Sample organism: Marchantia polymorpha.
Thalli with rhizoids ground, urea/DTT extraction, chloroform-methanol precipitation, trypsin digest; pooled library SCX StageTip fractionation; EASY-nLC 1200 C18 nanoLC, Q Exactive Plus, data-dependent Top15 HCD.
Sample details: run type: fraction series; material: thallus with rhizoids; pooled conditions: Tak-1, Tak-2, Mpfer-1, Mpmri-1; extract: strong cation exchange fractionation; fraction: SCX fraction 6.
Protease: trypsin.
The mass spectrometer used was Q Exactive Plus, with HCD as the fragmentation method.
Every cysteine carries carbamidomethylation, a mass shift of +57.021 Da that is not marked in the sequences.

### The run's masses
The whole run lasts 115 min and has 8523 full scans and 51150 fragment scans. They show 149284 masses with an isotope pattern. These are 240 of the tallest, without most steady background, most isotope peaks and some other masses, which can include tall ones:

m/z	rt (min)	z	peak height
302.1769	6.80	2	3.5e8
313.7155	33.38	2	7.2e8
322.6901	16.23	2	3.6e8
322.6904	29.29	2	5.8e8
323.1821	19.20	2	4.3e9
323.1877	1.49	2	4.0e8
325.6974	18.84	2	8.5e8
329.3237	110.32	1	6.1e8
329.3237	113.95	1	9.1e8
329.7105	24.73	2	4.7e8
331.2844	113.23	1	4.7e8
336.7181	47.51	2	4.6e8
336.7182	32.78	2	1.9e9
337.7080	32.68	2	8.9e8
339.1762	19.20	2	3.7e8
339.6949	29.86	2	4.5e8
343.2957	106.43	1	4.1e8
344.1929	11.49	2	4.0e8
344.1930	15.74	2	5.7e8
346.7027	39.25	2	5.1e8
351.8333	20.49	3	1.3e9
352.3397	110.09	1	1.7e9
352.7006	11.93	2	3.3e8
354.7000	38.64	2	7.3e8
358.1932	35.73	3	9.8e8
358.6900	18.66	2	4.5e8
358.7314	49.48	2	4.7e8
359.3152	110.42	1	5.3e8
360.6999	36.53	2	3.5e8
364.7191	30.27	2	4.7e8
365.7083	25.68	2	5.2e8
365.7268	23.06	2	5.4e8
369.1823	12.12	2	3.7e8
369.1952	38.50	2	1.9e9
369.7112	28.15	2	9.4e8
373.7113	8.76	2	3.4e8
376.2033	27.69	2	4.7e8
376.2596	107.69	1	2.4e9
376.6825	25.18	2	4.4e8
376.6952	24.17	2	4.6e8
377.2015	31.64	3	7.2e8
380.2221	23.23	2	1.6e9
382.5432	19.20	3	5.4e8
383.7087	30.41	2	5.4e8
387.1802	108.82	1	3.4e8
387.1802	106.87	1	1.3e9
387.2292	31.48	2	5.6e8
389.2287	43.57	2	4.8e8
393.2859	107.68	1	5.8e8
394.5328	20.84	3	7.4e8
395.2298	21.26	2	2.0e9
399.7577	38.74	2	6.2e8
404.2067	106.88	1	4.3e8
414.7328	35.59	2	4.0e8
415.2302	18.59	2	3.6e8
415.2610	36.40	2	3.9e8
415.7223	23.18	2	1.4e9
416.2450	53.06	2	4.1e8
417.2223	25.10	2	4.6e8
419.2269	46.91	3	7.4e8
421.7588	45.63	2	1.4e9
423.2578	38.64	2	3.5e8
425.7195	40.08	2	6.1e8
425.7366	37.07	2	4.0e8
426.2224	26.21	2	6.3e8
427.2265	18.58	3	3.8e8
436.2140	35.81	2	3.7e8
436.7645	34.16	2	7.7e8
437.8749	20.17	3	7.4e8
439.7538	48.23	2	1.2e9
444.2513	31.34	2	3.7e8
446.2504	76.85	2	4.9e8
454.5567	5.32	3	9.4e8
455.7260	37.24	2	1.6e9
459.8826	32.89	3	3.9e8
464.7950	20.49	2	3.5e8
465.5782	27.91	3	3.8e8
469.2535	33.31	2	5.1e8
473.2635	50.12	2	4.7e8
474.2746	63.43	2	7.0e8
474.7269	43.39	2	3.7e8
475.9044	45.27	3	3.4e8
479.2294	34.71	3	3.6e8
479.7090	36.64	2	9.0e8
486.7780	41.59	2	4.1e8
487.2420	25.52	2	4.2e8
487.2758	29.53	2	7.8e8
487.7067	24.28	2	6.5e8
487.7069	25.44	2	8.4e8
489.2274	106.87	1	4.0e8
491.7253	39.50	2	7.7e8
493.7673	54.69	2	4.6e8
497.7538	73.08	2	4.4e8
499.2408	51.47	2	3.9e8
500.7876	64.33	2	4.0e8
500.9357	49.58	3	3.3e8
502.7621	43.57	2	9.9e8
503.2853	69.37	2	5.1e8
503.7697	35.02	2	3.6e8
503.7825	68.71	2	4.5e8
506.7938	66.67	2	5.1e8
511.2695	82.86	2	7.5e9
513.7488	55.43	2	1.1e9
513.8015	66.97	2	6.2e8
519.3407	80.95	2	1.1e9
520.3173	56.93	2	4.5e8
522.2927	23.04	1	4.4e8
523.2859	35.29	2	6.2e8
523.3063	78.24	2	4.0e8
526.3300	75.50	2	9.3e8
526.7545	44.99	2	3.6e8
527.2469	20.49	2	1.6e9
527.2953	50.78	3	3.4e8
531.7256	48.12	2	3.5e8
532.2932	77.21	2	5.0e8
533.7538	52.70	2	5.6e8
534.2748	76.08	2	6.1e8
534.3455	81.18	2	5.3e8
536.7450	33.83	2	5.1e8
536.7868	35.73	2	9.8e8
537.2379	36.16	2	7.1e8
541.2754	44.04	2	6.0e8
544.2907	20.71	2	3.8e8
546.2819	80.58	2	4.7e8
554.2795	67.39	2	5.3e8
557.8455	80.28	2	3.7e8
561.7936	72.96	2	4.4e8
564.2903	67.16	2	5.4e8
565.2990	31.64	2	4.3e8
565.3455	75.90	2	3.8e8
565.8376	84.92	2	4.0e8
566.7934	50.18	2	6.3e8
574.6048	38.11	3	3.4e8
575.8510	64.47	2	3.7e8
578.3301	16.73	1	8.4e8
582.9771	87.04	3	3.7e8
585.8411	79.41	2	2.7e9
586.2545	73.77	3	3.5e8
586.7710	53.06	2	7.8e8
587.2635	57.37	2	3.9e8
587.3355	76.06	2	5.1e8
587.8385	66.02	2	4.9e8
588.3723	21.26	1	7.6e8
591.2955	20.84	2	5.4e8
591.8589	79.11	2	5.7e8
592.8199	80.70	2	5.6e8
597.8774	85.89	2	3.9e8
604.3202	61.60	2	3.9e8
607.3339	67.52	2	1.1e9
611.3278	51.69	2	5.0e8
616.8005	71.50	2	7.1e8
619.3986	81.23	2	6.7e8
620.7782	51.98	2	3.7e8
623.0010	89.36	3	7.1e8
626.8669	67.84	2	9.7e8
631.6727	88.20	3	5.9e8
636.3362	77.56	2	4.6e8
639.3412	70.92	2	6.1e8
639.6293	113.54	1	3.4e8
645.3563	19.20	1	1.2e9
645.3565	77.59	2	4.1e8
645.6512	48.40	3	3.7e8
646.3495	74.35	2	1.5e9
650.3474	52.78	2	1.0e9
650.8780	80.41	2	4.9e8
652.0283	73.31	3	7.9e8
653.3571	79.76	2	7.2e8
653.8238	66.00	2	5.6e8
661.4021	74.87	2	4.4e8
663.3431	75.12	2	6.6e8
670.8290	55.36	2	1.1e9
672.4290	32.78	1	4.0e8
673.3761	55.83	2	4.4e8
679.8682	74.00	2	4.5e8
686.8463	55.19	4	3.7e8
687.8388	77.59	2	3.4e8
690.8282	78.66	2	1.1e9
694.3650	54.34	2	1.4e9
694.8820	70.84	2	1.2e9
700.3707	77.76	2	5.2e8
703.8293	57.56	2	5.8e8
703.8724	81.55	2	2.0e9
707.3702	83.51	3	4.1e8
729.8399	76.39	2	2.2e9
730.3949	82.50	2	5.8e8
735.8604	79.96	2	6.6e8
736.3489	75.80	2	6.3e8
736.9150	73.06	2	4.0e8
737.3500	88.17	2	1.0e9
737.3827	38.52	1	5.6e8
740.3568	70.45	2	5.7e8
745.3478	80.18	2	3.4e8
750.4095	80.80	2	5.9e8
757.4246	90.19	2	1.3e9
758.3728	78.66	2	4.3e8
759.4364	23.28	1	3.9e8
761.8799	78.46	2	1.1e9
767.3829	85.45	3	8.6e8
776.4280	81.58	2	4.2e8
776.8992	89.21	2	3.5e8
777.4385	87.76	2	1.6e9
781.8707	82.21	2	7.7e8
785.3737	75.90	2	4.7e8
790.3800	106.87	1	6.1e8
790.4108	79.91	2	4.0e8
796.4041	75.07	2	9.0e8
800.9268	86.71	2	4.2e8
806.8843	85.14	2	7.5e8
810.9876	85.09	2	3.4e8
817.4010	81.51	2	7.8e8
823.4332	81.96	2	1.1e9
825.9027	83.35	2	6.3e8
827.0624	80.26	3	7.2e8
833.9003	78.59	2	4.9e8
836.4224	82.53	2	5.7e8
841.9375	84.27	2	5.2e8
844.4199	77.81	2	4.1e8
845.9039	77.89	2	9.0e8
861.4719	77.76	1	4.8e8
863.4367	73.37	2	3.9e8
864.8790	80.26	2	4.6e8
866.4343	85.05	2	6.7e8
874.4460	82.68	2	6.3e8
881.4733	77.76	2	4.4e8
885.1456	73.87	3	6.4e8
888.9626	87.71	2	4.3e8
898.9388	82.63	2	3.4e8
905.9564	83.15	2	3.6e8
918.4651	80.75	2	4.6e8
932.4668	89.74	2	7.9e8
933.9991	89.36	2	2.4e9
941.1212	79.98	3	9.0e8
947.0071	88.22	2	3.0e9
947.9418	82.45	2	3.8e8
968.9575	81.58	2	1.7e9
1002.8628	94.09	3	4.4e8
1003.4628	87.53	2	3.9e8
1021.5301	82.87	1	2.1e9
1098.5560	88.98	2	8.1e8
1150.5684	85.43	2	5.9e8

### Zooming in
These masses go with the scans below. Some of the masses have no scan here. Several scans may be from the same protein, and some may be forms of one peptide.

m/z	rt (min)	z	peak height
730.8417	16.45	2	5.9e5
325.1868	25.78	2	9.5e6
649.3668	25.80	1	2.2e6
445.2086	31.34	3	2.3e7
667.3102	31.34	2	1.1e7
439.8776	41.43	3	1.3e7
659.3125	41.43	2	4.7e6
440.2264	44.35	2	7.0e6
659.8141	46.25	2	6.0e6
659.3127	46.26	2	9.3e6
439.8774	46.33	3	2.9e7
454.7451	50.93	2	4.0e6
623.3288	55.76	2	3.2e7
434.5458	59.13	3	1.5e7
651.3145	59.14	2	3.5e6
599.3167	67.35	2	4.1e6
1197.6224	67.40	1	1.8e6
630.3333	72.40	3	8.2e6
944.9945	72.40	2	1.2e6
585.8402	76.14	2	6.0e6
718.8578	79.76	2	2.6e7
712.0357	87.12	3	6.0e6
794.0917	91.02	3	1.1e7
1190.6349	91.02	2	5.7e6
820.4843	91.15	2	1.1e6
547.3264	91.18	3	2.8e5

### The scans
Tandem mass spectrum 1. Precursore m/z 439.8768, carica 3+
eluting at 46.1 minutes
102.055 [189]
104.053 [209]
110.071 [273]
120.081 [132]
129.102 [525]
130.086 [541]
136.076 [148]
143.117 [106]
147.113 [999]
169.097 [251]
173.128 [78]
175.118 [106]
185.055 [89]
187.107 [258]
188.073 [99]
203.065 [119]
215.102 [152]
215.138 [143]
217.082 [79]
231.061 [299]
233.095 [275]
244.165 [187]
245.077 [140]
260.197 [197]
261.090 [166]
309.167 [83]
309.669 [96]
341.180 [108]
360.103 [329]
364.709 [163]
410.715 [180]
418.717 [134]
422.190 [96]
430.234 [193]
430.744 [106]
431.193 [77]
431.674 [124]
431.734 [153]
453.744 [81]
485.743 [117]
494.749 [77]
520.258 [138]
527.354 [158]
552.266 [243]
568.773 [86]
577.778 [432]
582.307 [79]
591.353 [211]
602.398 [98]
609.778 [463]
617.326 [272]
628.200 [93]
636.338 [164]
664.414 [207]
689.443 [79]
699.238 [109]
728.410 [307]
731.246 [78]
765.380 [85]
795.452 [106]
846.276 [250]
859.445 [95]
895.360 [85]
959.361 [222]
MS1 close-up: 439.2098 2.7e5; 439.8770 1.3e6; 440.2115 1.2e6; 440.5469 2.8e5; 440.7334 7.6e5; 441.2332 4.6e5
Best match: VDDEMHAM(ox)LIK (99%)
From: Large ribosomal subunit protein uL3c (AXG93_4491s1200, A0A176WQE3)
Identified fragments:
102.055	imm. E
104.053	imm. M
110.071	imm. H
129.102	y1-H2O
130.086	y1-NH3
147.113	y1
187.107	a2
215.102	b2
260.197	y2
360.103	int(DDE)
364.709	y6 2+
430.234	y7 2+
485.743	y8-H2O 2+
494.749	y8 2+
527.354	y5-CH4SO
552.266	y9 2+
577.778	y10-CH4SO 2+
591.353	y5
609.778	y10 2+
664.414	y6-CH4SO
728.410	y6
795.452	y7-CH4SO
859.445	y7

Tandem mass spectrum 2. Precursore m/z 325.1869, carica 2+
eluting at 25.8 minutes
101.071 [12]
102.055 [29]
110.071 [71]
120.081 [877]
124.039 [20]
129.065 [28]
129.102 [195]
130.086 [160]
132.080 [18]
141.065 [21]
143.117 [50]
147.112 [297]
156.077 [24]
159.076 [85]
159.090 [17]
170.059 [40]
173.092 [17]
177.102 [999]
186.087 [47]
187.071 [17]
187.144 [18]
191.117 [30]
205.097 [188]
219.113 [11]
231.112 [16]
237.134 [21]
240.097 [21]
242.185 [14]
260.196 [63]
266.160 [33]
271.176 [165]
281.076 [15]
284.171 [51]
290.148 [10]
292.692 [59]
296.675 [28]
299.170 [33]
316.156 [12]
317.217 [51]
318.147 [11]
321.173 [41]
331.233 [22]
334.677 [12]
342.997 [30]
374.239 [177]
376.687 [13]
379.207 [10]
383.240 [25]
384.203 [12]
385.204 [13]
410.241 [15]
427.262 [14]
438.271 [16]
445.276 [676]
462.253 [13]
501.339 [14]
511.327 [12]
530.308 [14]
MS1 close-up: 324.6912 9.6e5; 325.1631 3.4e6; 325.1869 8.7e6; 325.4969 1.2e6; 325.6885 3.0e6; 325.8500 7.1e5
Best match: GFAGGIK (95%)
From: Large ribosomal subunit protein uL3c (AXG93_4491s1200, A0A176WQE3)
Identified fragments:
101.071	int(AG-CO)
120.081	imm. F
129.065	int(AG)
129.102	y1-H2O
130.086	y1-NH3
147.112	y1
177.102	a2
186.087	int(AGG)
191.117	int(FA-CO)
205.097	b2
219.113	int(FA)
242.185	y2-H2O
260.196	y2
296.675	y6 2+
299.170	int(AGGI)
317.217	y3
374.239	y4
445.276	y5

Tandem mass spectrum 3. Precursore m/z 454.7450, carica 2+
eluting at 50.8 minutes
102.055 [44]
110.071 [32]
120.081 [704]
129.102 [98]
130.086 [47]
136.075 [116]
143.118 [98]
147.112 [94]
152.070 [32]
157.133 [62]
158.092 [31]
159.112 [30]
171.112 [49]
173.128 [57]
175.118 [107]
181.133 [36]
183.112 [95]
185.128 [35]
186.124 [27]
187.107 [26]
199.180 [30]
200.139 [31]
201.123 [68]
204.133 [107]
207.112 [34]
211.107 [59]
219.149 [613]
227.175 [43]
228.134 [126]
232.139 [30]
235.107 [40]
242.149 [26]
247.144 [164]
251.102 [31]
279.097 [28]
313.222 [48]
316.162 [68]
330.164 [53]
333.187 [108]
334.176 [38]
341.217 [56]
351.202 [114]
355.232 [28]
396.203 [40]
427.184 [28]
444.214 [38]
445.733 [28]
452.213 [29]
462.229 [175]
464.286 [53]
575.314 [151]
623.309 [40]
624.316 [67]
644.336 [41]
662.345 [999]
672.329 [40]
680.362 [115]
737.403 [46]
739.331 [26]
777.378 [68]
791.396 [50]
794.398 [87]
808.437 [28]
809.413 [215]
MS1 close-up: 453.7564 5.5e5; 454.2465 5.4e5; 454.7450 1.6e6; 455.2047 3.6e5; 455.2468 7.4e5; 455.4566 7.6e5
Best match: VFSLETGR (99%)
From: Adenosine 5'-phosphosulfate reductase (AXG93_960s1440, A0A176VIG3)
Identified fragments:
102.055	imm. E
120.081	imm. F
158.092	y1-NH3
173.128	int(SL-CO)
175.118	y1
183.112	int(SL-H2O)
201.123	int(SL)
207.112	int(FS-CO)
219.149	a2
232.139	y2
235.107	int(FS)
247.144	b2
316.162	b3-H2O
330.164	int(SLE)
333.187	y3
334.176	b3
396.203	y7-H2O 2+
462.229	y4
575.314	y5
644.336	y6-H2O
662.345	y6
791.396	y7-H2O
809.413	y7

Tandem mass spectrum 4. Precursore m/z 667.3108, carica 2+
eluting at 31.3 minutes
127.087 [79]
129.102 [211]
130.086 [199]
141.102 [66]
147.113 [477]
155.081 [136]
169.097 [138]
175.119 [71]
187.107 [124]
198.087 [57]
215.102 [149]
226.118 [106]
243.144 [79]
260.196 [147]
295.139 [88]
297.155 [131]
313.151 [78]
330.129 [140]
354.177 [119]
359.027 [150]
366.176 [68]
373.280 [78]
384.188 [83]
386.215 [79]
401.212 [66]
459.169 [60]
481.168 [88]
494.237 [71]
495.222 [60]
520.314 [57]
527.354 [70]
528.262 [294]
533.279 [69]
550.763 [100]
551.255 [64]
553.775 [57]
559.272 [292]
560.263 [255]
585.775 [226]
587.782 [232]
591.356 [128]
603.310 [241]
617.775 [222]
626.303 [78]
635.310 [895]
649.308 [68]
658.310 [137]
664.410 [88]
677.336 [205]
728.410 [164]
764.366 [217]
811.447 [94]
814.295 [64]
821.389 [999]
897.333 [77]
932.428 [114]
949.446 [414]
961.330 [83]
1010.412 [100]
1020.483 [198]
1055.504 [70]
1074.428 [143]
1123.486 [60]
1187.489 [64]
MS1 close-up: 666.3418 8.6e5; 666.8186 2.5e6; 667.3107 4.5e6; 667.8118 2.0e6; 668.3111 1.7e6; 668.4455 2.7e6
Against scan 1, the neutral mass is about 16.00 Da heavier. Recurring here: scan 1's b2, y1, y2, y5 and y6. Shifted by that mass, divided by the ion's charge: scan 1's y9 2+ to 560.263, y10 2+ to 617.775.
Best match: VDDEM(ox)HAM(ox)LIK (99%)
From: Large ribosomal subunit protein uL3c (AXG93_4491s1200, A0A176WQE3)
Identified fragments:
129.102	y1-H2O
130.086	y1-NH3
147.113	y1
187.107	a2
215.102	b2
260.196	y2
330.129	b3
373.280	y3
459.169	b4
481.168	b8 2+
494.237	y8-NH3 2+
520.314	y4
527.354	y5-CH4SO
528.262	y9-CH4SO 2+
551.255	y9-H2O 2+
560.263	y9 2+
585.775	y10-CH4SO 2+
591.356	y5
617.775	y10 2+
635.310	p-CH4SO 2+
658.310	p-H2O 2+
664.410	y6-CH4SO
728.410	y6
811.447	y7-CH4SO
814.295	b7
897.333	b8-CH4SO
961.330	b8
1074.428	b9
1187.489	b10

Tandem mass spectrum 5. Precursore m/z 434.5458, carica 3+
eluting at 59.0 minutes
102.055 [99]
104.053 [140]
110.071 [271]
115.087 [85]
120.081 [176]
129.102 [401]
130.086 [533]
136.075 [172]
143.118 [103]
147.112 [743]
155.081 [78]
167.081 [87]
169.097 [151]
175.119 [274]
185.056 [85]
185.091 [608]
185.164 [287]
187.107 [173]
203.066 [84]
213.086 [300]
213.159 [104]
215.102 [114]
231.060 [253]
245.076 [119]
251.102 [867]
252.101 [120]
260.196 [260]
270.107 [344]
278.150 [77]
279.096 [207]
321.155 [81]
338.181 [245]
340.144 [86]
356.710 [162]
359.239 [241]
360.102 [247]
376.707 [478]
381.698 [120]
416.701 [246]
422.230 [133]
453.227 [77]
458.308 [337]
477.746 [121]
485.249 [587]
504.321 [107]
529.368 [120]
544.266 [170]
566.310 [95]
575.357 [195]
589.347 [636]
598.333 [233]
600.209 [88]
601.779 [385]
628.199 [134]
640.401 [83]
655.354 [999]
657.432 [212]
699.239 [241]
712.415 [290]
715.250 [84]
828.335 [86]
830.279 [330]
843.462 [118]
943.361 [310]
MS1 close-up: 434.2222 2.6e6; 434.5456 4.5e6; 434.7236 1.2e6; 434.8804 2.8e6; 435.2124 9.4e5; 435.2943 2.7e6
Against scan 1, this peptide measures about 15.99 Da lighter. Shared peaks include scan 1's b2, y1 and y2. Moved by the same mass, divided by the ion's charge: scan 1's y5 to 575.357, y6 to 712.415, y6 2+ to 356.710, y7 to 843.462, y7 2+ to 422.230.
Best match: VDDEMHAMLIK (99%)
From: Large ribosomal subunit protein uL3c (AXG93_4491s1200, A0A176WQE3)
Identified fragments:
102.055	imm. E
104.053	imm. M
110.071	imm. H
129.102	y1-H2O
130.086	y1-NH3
147.112	y1
187.107	a2
215.102	b2
260.196	y2
340.144	int(MHA)
356.710	y6 2+
360.102	int(DDE)
422.230	y7 2+
453.227	int(HAML)
477.746	y8-H2O 2+
504.321	y4
544.266	y9 2+
575.357	y5
601.779	y10 2+
712.415	y6
843.462	y7

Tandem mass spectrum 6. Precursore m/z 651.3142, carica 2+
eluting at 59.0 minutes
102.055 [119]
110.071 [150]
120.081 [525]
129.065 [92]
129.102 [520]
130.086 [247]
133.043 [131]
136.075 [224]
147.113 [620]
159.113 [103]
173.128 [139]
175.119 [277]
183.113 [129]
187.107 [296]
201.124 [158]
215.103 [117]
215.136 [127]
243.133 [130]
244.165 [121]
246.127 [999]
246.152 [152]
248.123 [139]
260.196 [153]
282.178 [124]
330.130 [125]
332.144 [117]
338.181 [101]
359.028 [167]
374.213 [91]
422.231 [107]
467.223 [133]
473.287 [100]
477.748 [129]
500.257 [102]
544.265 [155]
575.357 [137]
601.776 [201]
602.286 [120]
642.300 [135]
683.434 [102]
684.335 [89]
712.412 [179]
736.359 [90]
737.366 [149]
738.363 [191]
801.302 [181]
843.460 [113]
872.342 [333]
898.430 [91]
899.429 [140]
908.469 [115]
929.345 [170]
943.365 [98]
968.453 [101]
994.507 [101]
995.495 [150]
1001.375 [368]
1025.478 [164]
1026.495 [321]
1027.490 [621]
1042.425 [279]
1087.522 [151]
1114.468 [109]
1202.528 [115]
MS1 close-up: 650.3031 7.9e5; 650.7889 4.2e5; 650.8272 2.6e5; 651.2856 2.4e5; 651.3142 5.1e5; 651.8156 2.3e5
The same neutral mass as scan 5, at another charge and at about the same time. The peaks in common include scan 5's y1, y2, y5, y6, y7, y7 2+, y9 2+ and y10 2+.
Best match: VDDEMHAMLIK (99%)
From: Large ribosomal subunit protein uL3c (AXG93_4491s1200, A0A176WQE3)
Identified fragments:
102.055	imm. E
110.071	imm. H
129.102	y1-H2O
130.086	y1-NH3
147.113	y1
187.107	a2
215.103	b2
260.196	y2
330.130	b3
422.231	y7 2+
477.748	y8-H2O 2+
544.265	y9 2+
575.357	y5
601.776	y10 2+
642.300	p-H2O 2+
712.412	y6
843.460	y7
929.345	b8
1042.425	b9
1087.522	y9

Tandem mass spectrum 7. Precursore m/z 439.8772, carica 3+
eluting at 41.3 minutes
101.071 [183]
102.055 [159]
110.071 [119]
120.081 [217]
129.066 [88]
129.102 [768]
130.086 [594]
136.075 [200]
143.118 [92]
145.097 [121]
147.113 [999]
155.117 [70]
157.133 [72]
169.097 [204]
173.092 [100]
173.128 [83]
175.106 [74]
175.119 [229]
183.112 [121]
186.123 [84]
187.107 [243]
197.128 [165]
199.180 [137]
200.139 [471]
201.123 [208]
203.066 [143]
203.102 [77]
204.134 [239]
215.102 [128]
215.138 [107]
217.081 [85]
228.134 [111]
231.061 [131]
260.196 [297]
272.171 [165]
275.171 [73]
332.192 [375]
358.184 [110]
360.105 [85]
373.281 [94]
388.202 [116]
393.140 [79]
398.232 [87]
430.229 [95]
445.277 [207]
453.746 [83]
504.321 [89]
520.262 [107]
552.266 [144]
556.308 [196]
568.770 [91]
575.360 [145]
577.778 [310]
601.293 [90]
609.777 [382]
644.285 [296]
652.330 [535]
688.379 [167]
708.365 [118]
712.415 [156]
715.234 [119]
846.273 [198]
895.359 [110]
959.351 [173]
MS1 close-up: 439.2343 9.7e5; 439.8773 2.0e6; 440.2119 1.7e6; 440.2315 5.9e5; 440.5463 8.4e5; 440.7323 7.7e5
The same precursor as scan 1, but 5 min earlier. A modification may sit on another residue here, which would move the fragments between the two sites. Shared peaks include scan 1's b2, y1, y2, y7 2+, y9 2+ and y10 2+.
Best match: VDDEM(ox)HAMLIK (99%)
From: Large ribosomal subunit protein uL3c (AXG93_4491s1200, A0A176WQE3)
Identified fragments:
102.055	imm. E
110.071	imm. H
129.102	y1-H2O
130.086	y1-NH3
147.113	y1
187.107	a2
215.102	b2
260.196	y2
360.105	int(DDE)
373.281	y3
398.232	y7-CH4SO 2+
430.229	y7 2+
504.321	y4
520.262	y9-CH4SO 2+
552.266	y9 2+
575.360	y5
577.778	y10-CH4SO 2+
609.777	y10 2+
712.415	y6

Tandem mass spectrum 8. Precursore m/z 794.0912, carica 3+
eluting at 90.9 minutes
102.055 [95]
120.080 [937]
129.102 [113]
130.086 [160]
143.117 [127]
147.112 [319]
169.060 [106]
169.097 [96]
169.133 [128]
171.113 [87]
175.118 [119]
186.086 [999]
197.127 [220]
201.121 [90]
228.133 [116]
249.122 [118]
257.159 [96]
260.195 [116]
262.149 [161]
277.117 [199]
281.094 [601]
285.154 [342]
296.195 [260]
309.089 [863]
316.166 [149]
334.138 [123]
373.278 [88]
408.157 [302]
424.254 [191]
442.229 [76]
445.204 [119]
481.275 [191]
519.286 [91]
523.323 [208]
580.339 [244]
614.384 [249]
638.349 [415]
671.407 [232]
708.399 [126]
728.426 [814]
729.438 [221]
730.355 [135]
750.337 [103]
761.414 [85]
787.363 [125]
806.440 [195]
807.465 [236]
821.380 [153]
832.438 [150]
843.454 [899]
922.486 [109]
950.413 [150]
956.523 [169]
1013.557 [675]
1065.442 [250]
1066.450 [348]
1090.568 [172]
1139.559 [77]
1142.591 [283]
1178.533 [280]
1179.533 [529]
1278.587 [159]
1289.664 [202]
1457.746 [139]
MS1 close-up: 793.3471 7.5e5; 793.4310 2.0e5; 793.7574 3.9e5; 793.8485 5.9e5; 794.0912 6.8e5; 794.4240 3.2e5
Best match: ANVPVVQVDPAFEGLDGGPGSLIK with an M+1 precursor (99%)
From: Adenosine 5'-phosphosulfate reductase (AXG93_960s1440, A0A176VIG3)
Identified fragments:
102.055	imm. E
120.080	imm. F
129.102	y1-H2O
130.086	y1-NH3
143.117	int(GL-CO)
147.112	y1
169.060	b2-NH3
169.097	int(PA)
169.133	int(VP-CO)
171.113	int(GL)
186.086	b2
197.127	int(VP)
201.121	int(SL)
228.133	int(VQ)
249.122	int(FE-CO)
257.159	a3
260.195	y2
277.117	int(FE)
285.154	b3
296.195	int(VPV)
316.166	int(PAF)
334.138	int(FEG)
373.278	y3
424.254	int(PVVQ)
442.229	int(VQVD)
445.204	int(PAFE)
481.275	b5
523.323	int(PVVQV)
580.339	b6
614.384	y6
638.349	int(PVVQVD)
671.407	y7
708.399	b7
728.426	y8
807.465	b8
843.454	y9
922.486	b9
956.523	y10
1013.557	y11
1090.568	b11
1142.591	y12
1289.664	y13
1457.746	y15

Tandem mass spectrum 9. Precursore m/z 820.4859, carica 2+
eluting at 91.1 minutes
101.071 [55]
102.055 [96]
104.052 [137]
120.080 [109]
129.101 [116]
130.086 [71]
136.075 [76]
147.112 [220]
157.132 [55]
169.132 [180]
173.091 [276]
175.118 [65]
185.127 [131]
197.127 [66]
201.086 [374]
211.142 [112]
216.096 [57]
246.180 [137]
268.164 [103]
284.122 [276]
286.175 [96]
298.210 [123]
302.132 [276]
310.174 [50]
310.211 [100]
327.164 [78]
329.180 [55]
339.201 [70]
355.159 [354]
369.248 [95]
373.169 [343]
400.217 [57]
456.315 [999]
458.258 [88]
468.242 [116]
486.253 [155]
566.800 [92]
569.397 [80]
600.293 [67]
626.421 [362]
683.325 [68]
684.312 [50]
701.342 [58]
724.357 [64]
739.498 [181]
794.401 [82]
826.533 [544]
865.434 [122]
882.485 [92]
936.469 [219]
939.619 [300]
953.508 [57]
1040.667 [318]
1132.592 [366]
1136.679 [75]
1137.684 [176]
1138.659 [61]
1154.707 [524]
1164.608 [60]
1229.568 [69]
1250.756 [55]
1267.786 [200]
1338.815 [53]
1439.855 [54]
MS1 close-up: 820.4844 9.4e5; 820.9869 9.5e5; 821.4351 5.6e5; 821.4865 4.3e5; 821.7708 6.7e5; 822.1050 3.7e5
Best match: AETALNTLSLGLPLVK (99%)
From: PCI domain-containing protein (AXG93_4510s1190, A0A176WFD2)
Identified fragments:
102.055	imm. E
129.101	y1-H2O
130.086	y1-NH3
147.112	y1
157.132	int(AL-CO)
173.091	a2
185.127	int(AL)
201.086	b2
211.142	int(LP)
216.096	int(NT)
246.180	y2
268.164	int(GLP)
284.122	b3-H2O
286.175	int(TAL)
302.132	b3
310.211	int(PLV)
329.180	int(LNT)
355.159	b4-H2O
373.169	b4
400.217	int(TALN)
456.315	y4
458.258	a5
468.242	b5-H2O
486.253	b5
569.397	y5
600.293	b6
626.421	y6
683.325	b7-H2O
684.312	b7-NH3
701.342	b7
739.498	y7
826.533	y8
939.619	y9
1040.667	y10
1137.684	y11-NH3
1154.707	y11
1250.756	y12-NH3
1267.786	y12
1338.815	y13

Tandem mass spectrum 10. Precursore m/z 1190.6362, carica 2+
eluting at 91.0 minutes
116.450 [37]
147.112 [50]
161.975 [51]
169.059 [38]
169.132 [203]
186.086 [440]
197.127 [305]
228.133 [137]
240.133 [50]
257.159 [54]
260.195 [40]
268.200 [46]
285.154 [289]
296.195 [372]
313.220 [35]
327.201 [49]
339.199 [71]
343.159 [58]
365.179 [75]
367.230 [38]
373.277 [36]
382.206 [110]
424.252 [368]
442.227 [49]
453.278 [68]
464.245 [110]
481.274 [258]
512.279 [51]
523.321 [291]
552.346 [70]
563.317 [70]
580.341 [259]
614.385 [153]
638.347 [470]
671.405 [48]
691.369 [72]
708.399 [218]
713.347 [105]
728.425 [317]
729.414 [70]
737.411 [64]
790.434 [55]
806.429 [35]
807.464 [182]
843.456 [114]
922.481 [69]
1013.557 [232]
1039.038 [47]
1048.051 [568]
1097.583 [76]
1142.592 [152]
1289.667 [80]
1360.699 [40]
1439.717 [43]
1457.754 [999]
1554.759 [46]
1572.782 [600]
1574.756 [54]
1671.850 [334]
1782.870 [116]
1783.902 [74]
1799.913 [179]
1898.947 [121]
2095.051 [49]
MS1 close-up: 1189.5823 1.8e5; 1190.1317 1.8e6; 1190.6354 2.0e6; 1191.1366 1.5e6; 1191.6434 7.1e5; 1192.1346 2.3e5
Best match: ANVPVVQVDPAFEGLDGGPGSLIK with an M+1 precursor (99%)
From: Adenosine 5'-phosphosulfate reductase (AXG93_960s1440, A0A176VIG3)
Identified fragments:
147.112	y1
169.059	b2-NH3
169.132	int(VP-CO)
186.086	b2
197.127	int(VP)
228.133	int(VQ)
257.159	a3
260.195	y2
285.154	b3
296.195	int(VPV)
327.201	int(VVQ)
343.159	int(QVD)
365.179	b4-NH3
373.277	y3
382.206	b4
424.252	int(PVVQ)
442.227	int(VQVD)
453.278	a5
464.245	b5-NH3
481.274	b5
523.321	int(PVVQV)
552.346	a6
563.317	b6-NH3
580.341	b6
614.385	y6
638.347	int(PVVQVD)
671.405	y7
691.369	b7-NH3
708.399	b7
728.425	y8
790.434	b8-NH3
807.464	b8
843.456	y9
1013.557	y11
1039.038	y21-H2O 2+
1048.051	y21 2+
1097.583	y22 2+
1142.592	y12
1289.667	y13
1360.699	y14
1457.754	y15
1554.759	y16-H2O
1572.782	y16
1671.850	y17
1782.870	y18-NH3
1799.913	y18

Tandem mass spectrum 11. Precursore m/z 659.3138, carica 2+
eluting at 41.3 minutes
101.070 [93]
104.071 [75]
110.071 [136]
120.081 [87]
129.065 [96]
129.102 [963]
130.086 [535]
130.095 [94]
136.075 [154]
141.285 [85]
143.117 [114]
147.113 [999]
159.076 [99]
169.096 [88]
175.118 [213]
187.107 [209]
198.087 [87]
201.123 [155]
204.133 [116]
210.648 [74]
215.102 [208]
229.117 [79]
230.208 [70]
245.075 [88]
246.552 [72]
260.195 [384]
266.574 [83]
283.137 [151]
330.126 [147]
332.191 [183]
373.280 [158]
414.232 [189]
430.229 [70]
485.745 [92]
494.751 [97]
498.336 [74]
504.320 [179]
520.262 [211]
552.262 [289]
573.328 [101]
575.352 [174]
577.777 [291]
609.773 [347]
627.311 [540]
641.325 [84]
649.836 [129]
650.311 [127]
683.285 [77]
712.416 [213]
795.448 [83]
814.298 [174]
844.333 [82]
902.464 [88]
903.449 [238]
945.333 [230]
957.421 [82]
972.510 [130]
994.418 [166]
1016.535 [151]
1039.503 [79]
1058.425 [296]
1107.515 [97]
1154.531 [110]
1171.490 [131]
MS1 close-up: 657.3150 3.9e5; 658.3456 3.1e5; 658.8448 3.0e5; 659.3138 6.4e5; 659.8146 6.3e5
The same neutral mass as scan 7, at another charge and at about the same time. Recurring here: that scan's y2, y3, y4, y5, y6, y7 2+, y9 2+ and y10 2+.
Best match: VDDEM(ox)HAMLIK (99%)
From: Large ribosomal subunit protein uL3c (AXG93_4491s1200, A0A176WQE3)
Identified fragments:
110.071	imm. H
129.102	y1-H2O
130.086	y1-NH3
147.113	y1
187.107	a2
215.102	b2
245.075	int(DE)
260.195	y2
330.126	b3
373.280	y3
430.229	y7 2+
485.745	y8-H2O 2+
494.751	y8 2+
504.320	y4
520.262	y9-CH4SO 2+
552.262	y9 2+
575.352	y5
577.777	y10-CH4SO 2+
609.773	y10 2+
627.311	p-CH4SO 2+
650.311	p-H2O 2+
712.416	y6
795.448	y7-CH4SO
814.298	b7
945.333	b8
1058.425	b9
1107.515	b10-CH4SO
1171.490	b10

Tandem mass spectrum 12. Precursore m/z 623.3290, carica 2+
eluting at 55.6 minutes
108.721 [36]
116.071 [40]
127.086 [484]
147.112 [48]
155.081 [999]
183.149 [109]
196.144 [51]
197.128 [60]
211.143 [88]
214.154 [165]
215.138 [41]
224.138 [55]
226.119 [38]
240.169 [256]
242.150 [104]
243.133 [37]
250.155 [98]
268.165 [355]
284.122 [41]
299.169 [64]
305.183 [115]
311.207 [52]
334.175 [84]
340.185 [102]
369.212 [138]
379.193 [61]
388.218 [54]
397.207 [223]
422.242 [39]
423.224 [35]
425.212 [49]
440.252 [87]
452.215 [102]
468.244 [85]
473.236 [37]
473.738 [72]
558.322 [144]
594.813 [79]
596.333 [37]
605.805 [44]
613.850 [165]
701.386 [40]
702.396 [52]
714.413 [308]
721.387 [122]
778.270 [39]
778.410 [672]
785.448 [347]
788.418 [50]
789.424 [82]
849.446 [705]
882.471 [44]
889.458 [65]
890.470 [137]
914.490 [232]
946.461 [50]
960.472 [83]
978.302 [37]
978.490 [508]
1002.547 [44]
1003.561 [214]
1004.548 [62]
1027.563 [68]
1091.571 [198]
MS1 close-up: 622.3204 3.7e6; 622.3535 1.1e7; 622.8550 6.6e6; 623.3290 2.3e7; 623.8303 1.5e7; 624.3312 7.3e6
Best match: GPLEAGVGLM(ox)GTK (99%)
From: Large ribosomal subunit protein uL3c (AXG93_4491s1200, A0A176WQE3)
Identified fragments:
127.086	a2
147.112	y1
155.081	b2
183.149	int(PL-CO)
211.143	int(PL)
215.138	int(LE-CO)
240.169	a3
243.133	int(LE)
250.155	b3-H2O
268.165	b3
305.183	y3
340.185	int(PLE)
369.212	a4
379.193	b4-H2O
388.218	y4-CH4SO
397.207	b4
440.252	a5
452.215	y4
468.244	b5
558.322	y6-CH4SO
594.813	y12 2+
714.413	y8-CH4SO
721.387	y7
778.410	y8
785.448	y9-CH4SO
849.446	y9
914.490	y10-CH4SO
960.472	y10-H2O
978.490	y10
1091.571	y11

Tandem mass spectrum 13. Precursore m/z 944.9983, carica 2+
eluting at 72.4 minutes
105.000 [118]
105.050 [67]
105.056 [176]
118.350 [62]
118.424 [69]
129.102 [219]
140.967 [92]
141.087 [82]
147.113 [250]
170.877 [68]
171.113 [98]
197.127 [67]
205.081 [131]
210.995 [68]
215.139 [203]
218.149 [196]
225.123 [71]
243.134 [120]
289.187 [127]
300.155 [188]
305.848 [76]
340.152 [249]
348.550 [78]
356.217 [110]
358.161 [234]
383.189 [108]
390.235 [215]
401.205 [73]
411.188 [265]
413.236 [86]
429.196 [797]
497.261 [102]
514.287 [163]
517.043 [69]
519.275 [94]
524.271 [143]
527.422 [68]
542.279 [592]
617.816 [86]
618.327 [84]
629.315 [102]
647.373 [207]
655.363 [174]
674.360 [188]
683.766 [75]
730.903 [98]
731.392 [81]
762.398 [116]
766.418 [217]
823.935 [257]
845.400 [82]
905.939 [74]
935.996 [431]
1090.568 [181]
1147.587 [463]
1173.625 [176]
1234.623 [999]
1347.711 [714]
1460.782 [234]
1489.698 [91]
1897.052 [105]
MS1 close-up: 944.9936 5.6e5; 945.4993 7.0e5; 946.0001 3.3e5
Best match: EIDALLSGSQLDKETAAK (99%)
From: Uncharacterized protein (AXG93_1712s1730, A0A176W025)
Identified fragments:
129.102	y1-H2O
147.113	y1
215.139	a2
218.149	y2
225.123	b2-H2O
243.134	b2
289.187	y3
300.155	int(IDA)
340.152	b3-H2O
358.161	b3
390.235	y4
401.205	a4
411.188	b4-H2O
413.236	int(IDAL)
429.196	b4
514.287	a5
519.275	y5
524.271	b5-H2O
542.279	b5
617.816	y12 2+
647.373	y6
655.363	b6
674.360	y13 2+
730.903	y14 2+
762.398	y7
766.418	y15 2+
823.935	y16 2+
935.996	p-H2O 2+
1090.568	y10
1147.587	y11
1234.623	y12
1347.711	y13
1460.782	y14

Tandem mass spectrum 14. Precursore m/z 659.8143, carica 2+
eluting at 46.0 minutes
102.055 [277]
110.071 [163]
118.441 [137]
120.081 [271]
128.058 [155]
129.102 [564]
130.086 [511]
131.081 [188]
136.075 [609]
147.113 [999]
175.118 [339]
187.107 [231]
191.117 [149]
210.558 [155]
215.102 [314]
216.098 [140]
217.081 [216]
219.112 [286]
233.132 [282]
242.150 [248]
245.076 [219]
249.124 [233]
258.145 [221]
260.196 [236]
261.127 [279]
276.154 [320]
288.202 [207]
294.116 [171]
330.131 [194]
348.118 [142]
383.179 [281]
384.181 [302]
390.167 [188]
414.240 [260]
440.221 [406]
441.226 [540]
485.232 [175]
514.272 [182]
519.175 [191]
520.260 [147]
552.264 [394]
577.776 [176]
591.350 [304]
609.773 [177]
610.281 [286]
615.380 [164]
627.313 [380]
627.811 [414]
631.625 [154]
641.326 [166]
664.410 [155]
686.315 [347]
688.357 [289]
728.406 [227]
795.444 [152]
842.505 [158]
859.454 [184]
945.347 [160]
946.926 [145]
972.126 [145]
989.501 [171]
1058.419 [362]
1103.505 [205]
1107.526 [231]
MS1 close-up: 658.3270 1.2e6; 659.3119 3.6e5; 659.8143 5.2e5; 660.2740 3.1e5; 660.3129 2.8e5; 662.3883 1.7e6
Best match: VDDEMHAM(ox)LIK with an M+1 precursor (98%)
From: Large ribosomal subunit protein uL3c (AXG93_4491s1200, A0A176WQE3)
Identified fragments:
102.055	imm. E
110.071	imm. H
129.102	y1-H2O
130.086	y1-NH3
147.113	y1
187.107	a2
215.102	b2
260.196	y2
330.131	b3
552.264	y9 2+
577.776	y10-CH4SO 2+
591.350	y5
609.773	y10 2+
627.313	p-CH4SO 2+
627.811	p-CH4SO 2+ isotope
664.410	y6-CH4SO
728.406	y6
859.454	y7
945.347	b8
1058.419	b9
1103.505	y9

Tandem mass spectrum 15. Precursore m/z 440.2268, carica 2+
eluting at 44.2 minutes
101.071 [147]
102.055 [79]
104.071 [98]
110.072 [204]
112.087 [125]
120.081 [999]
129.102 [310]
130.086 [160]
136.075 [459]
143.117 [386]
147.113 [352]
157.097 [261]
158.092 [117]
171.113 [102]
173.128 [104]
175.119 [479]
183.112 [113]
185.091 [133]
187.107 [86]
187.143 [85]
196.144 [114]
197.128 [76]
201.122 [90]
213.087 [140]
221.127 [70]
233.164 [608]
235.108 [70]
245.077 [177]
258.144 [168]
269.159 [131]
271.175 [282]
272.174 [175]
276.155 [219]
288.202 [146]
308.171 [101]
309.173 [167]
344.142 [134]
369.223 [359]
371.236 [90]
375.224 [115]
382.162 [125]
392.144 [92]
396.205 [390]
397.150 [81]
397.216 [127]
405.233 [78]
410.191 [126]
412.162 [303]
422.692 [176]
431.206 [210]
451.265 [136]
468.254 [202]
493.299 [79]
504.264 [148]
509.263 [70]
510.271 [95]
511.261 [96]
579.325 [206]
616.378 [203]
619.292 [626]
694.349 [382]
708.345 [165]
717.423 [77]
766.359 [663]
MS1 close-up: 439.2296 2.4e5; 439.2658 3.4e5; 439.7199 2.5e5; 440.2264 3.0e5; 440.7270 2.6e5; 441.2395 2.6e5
Best match: LFDEVEK (98%)
From: Adenosine 5'-phosphosulfate reductase (AXG93_960s1440, A0A176VIG3)
Identified fragments:
102.055	imm. E
120.081	imm. F
129.102	y1-H2O
130.086	y1-NH3
147.113	y1
233.164	a2
258.144	y2-H2O
276.155	y2
344.142	int(DEV)
375.224	y3
392.144	int(FDE)
504.264	y4
619.292	y5
766.359	y6

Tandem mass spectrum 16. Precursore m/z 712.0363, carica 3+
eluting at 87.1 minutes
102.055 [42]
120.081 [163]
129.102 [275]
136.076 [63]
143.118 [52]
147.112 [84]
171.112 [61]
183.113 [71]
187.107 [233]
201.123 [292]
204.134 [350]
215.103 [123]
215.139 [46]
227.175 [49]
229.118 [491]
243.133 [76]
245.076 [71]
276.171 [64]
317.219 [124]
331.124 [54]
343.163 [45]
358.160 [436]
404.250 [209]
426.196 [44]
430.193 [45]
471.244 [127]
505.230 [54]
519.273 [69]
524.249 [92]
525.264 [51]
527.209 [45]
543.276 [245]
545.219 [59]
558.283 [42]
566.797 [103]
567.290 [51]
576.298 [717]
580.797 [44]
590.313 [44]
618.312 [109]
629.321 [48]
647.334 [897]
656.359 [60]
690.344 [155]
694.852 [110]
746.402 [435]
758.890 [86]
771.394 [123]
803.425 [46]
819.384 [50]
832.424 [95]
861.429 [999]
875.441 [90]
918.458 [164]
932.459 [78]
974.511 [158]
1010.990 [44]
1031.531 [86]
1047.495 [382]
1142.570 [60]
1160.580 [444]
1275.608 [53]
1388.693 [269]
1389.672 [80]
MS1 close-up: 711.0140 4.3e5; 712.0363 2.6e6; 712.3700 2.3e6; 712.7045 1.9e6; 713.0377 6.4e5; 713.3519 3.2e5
Best match: LDELFKEGDLIDVAGDSIGK (99%)
From: Large ribosomal subunit protein uL3c (AXG93_4491s1200, A0A176WQE3)
Identified fragments:
102.055	imm. E
120.081	imm. F
129.102	y1-H2O
143.118	int(VA-CO)
147.112	y1
171.112	int(VA)
187.107	y2-NH3
201.123	a2
204.134	y2
215.103	int(DV)
215.139	int(EL-CO)
227.175	int(LI)
229.118	b2
243.133	int(EL)
245.076	int(DE)
276.171	int(FK)
317.219	y3
331.124	int(AGDS)
343.163	int(DVAG)
358.160	b3
404.250	y4
430.193	int(KEGD)
471.244	b4
505.230	int(DELF)
519.273	y5
524.249	b9 2+
558.283	y6-H2O
576.298	y6
580.797	b10 2+
590.313	a5
618.312	b5
629.321	y7-H2O
647.334	y7
694.852	b12 2+
746.402	b6
758.890	y15 2+
771.394	b14-NH3 2+
832.424	y16 2+
861.429	y9
875.441	b7
932.459	b8
974.511	y10
1047.495	b9
1142.570	b10-H2O
1160.580	b10
1388.693	b12

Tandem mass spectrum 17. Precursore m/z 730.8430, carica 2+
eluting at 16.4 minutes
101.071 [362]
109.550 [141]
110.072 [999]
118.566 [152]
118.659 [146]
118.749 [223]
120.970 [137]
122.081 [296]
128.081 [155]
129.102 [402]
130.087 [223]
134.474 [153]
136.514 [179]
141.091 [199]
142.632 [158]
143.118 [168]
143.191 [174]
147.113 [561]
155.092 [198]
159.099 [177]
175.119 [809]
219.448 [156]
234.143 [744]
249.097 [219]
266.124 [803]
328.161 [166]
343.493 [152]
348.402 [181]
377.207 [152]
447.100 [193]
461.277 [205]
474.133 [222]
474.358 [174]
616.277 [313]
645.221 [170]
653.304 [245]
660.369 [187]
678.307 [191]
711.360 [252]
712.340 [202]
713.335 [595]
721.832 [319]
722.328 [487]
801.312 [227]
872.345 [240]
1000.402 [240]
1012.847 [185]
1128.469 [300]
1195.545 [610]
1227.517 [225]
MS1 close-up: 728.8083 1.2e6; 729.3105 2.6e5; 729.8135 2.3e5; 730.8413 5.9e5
Best match: HQDQYEAQQVSK (99%)
From: PCI domain-containing protein (AXG93_4510s1190, A0A176WFD2)
Identified fragments:
101.071	imm. Q
110.072	imm. H
129.102	y1-H2O
130.087	y1-NH3
147.113	y1
234.143	y2
249.097	b2-NH3
266.124	b2
328.161	int(AQQ)
461.277	y4
653.304	y11-H2O 2+
660.369	y6
721.832	p-H2O 2+
722.328	p-NH3 2+
801.312	b6
872.345	b7
1000.402	b8
1128.469	b9
1195.545	y10
1227.517	b10

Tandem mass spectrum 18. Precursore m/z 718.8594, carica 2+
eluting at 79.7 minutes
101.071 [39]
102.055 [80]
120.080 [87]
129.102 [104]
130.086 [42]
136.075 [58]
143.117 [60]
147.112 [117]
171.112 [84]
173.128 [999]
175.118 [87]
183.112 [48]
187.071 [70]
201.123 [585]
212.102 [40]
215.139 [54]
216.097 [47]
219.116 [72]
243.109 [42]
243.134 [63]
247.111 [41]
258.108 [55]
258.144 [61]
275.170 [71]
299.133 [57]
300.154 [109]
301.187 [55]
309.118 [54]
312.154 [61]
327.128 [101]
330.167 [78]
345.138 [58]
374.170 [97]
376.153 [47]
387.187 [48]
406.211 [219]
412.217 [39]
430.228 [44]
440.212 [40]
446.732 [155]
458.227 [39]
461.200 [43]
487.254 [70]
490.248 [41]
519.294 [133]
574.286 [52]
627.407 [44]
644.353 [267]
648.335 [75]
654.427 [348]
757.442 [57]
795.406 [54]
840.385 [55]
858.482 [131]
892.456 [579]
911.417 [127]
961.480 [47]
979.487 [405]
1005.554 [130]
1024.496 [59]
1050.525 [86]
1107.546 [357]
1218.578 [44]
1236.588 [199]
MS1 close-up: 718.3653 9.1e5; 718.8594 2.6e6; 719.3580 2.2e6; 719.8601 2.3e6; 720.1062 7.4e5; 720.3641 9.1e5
Best match: SLEGASPFEIMQK (99%)
From: Adenosine 5'-phosphosulfate reductase (AXG93_960s1440, A0A176VIG3)
Identified fragments:
101.071	imm. Q
102.055	imm. E
120.080	imm. F
129.102	y1-H2O
130.086	y1-NH3
147.112	y1
173.128	a2
183.112	b2-H2O
187.071	int(EG)
201.123	b2
215.139	int(LE-CO)
216.097	int(GAS)
243.134	int(LE)
258.108	int(EGA)
258.144	y2-NH3
275.170	y2
300.154	int(LEG)
312.154	b3-H2O
330.167	b3
345.138	int(EGAS)
374.170	int(PFE)
387.187	b4
406.211	y3
430.228	a5
440.212	b5-H2O
446.732	y7 2+
458.227	b5
461.200	int(SPFE)
487.254	int(PFEI)
490.248	y8 2+
519.294	y4
648.335	y5
795.406	y6
892.456	y7
961.480	y8-H2O
979.487	y8
1050.525	y9
1107.546	y10
1218.578	y11-H2O
1236.588	y11

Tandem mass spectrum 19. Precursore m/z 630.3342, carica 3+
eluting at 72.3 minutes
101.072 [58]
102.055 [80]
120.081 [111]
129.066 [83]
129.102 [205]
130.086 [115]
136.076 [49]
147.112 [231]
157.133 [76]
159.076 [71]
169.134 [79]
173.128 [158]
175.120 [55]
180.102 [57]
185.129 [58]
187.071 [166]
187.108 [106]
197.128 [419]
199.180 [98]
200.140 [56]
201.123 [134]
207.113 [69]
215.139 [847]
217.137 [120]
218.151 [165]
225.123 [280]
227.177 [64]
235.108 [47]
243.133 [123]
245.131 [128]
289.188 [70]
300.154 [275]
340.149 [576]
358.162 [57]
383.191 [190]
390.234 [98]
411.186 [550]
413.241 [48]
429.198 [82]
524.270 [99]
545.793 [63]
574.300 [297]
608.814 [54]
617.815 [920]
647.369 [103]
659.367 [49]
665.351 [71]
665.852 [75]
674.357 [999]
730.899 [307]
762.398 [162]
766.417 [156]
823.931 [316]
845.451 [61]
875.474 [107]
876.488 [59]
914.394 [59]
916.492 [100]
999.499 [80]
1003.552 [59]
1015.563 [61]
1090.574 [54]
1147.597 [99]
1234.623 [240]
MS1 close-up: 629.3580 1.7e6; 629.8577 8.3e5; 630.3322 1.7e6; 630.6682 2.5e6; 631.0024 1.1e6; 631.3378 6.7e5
The same neutral mass as scan 13, at another charge and at about the same time. Recurring here: that scan's y10, y11, y12, y12 2+, y13 2+, y14 2+, y15 2+ and y16 2+.
Best match: EIDALLSGSQLDKETAAK (99%)
From: Uncharacterized protein (AXG93_1712s1730, A0A176W025)
Identified fragments:
101.072	imm. Q
102.055	a1
129.102	y1-H2O
130.086	y1-NH3
147.112	y1
157.133	int(AL-CO)
159.076	int(DA-CO)
185.129	int(AL)
187.071	int(DA)
187.108	y4-NH3 2+
199.180	int(LL-CO)
200.140	y2-H2O
201.123	y2-NH3
215.139	a2
218.151	y2
225.123	b2-H2O
227.177	int(LL)
243.133	b2
289.188	y3
300.154	int(IDA)
340.149	b3-H2O
358.162	b3
390.234	y4
411.186	b4-H2O
413.241	int(IDAL)
429.198	b4
524.270	b5-H2O
545.793	y10 2+
574.300	y11 2+
608.814	y12-H2O 2+
617.815	y12 2+
647.369	y6
665.351	y13-H2O 2+
665.852	y13-NH3 2+
674.357	y13 2+
730.899	y14 2+
762.398	y7
766.417	y15 2+
823.931	y16 2+
875.474	y8
1090.574	y10
1147.597	y11
1234.623	y12

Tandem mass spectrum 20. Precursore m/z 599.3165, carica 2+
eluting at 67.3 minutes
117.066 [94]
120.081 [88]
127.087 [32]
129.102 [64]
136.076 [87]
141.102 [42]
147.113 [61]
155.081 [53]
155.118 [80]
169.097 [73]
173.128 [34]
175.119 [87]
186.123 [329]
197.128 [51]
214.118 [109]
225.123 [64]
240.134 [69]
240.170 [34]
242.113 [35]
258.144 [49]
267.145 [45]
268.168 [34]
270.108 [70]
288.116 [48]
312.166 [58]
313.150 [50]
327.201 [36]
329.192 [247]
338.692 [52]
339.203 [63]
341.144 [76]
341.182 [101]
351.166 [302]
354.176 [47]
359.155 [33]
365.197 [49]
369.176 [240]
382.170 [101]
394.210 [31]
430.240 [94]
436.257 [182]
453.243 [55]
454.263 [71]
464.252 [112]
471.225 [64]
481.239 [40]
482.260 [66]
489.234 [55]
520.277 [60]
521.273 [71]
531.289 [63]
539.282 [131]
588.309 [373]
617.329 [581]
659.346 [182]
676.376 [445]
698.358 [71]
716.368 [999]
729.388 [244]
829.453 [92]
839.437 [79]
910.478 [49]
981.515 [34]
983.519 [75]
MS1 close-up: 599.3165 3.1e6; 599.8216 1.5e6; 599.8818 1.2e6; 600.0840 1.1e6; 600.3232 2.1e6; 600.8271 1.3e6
Best match: (pyro)-QLGSIGAGTTPGR (99%)
From: Large ribosomal subunit protein uL3c (AXG93_4491s1200, A0A176WQE3)
Identified fragments:
127.087	int(PG-CO)
155.081	int(PG)
175.119	y1
197.128	a2
225.123	b2
240.134	int(LGS-H2O)
258.144	int(LGS)
312.166	y3-NH3
329.192	y3
341.182	a4
351.166	b4-H2O
369.176	b4
430.240	y4
454.263	a5
464.252	b5-H2O
482.260	b5
521.273	b6-H2O
531.289	y5
539.282	b6
588.309	y6
659.346	y7
698.358	y8-H2O
716.368	y8
829.453	y9

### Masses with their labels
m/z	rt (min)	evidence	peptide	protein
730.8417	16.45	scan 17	HQDQYEAQQVSK	PCI domain-containing protein (A0A176WFD2)
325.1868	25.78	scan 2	GFAGGIK	Large ribosomal subunit protein uL3c (A0A176WQE3)
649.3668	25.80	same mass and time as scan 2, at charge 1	GFAGGIK	Large ribosomal subunit protein uL3c (A0A176WQE3)
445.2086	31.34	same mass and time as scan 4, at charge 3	VDDEM(ox)HAM(ox)LIK	Large ribosomal subunit protein uL3c (A0A176WQE3)
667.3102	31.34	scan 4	VDDEM(ox)HAM(ox)LIK	Large ribosomal subunit protein uL3c (A0A176WQE3)
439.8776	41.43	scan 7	VDDEM(ox)HAMLIK	Large ribosomal subunit protein uL3c (A0A176WQE3)
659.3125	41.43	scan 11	VDDEM(ox)HAMLIK	Large ribosomal subunit protein uL3c (A0A176WQE3)
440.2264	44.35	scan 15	LFDEVEK	Adenosine 5'-phosphosulfate reductase (A0A176VIG3)
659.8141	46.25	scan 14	VDDEMHAM(ox)LIK with an M+1 precursor	Large ribosomal subunit protein uL3c (A0A176WQE3)
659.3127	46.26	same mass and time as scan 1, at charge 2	VDDEMHAM(ox)LIK	Large ribosomal subunit protein uL3c (A0A176WQE3)
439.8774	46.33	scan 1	VDDEMHAM(ox)LIK	Large ribosomal subunit protein uL3c (A0A176WQE3)
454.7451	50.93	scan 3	VFSLETGR	Adenosine 5'-phosphosulfate reductase (A0A176VIG3)
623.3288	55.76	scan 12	GPLEAGVGLM(ox)GTK	Large ribosomal subunit protein uL3c (A0A176WQE3)
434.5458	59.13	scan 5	VDDEMHAMLIK	Large ribosomal subunit protein uL3c (A0A176WQE3)
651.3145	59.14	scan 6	VDDEMHAMLIK	Large ribosomal subunit protein uL3c (A0A176WQE3)
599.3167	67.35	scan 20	(pyro)-QLGSIGAGTTPGR	Large ribosomal subunit protein uL3c (A0A176WQE3)
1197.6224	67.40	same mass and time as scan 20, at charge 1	(pyro)-QLGSIGAGTTPGR	Large ribosomal subunit protein uL3c (A0A176WQE3)
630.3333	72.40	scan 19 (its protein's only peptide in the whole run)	EIDALLSGSQLDKETAAK	Uncharacterized protein (A0A176W025) (rests on one peptide)
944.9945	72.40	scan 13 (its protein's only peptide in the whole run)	EIDALLSGSQLDKETAAK	Uncharacterized protein (A0A176W025) (rests on one peptide)
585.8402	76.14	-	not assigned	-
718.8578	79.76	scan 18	SLEGASPFEIMQK	Adenosine 5'-phosphosulfate reductase (A0A176VIG3)
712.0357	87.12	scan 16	LDELFKEGDLIDVAGDSIGK	Large ribosomal subunit protein uL3c (A0A176WQE3)
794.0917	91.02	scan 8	ANVPVVQVDPAFEGLDGGPGSLIK with an M+1 precursor	Adenosine 5'-phosphosulfate reductase (A0A176VIG3)
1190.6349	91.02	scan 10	ANVPVVQVDPAFEGLDGGPGSLIK with an M+1 precursor	Adenosine 5'-phosphosulfate reductase (A0A176VIG3)
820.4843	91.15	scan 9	AETALNTLSLGLPLVK	PCI domain-containing protein (A0A176WFD2)
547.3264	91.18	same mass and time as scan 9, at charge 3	AETALNTLSLGLPLVK	PCI domain-containing protein (A0A176WFD2)

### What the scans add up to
- Scans 1, 2, 4, 5, 6, 7, 11, 12, 14, 16 and 20: 5 peptides of Large ribosomal subunit protein uL3c (AXG93_4491s1200, A0A176WQE3). These scans cover residues 141-153, 244-270, 288-300 and 326-336 of its 361 residues.
- Scans 3, 8, 10, 15 and 18: 4 peptides of Adenosine 5'-phosphosulfate reductase (AXG93_960s1440, A0A176VIG3). These scans cover residues 74-86, 120-127, 135-141 and 210-233 of its 438 residues.
- Scans 9 and 17: 2 peptides of PCI domain-containing protein (AXG93_4510s1190, A0A176WFD2). These scans cover residues 316-327 and 963-978 of its 1715 residues.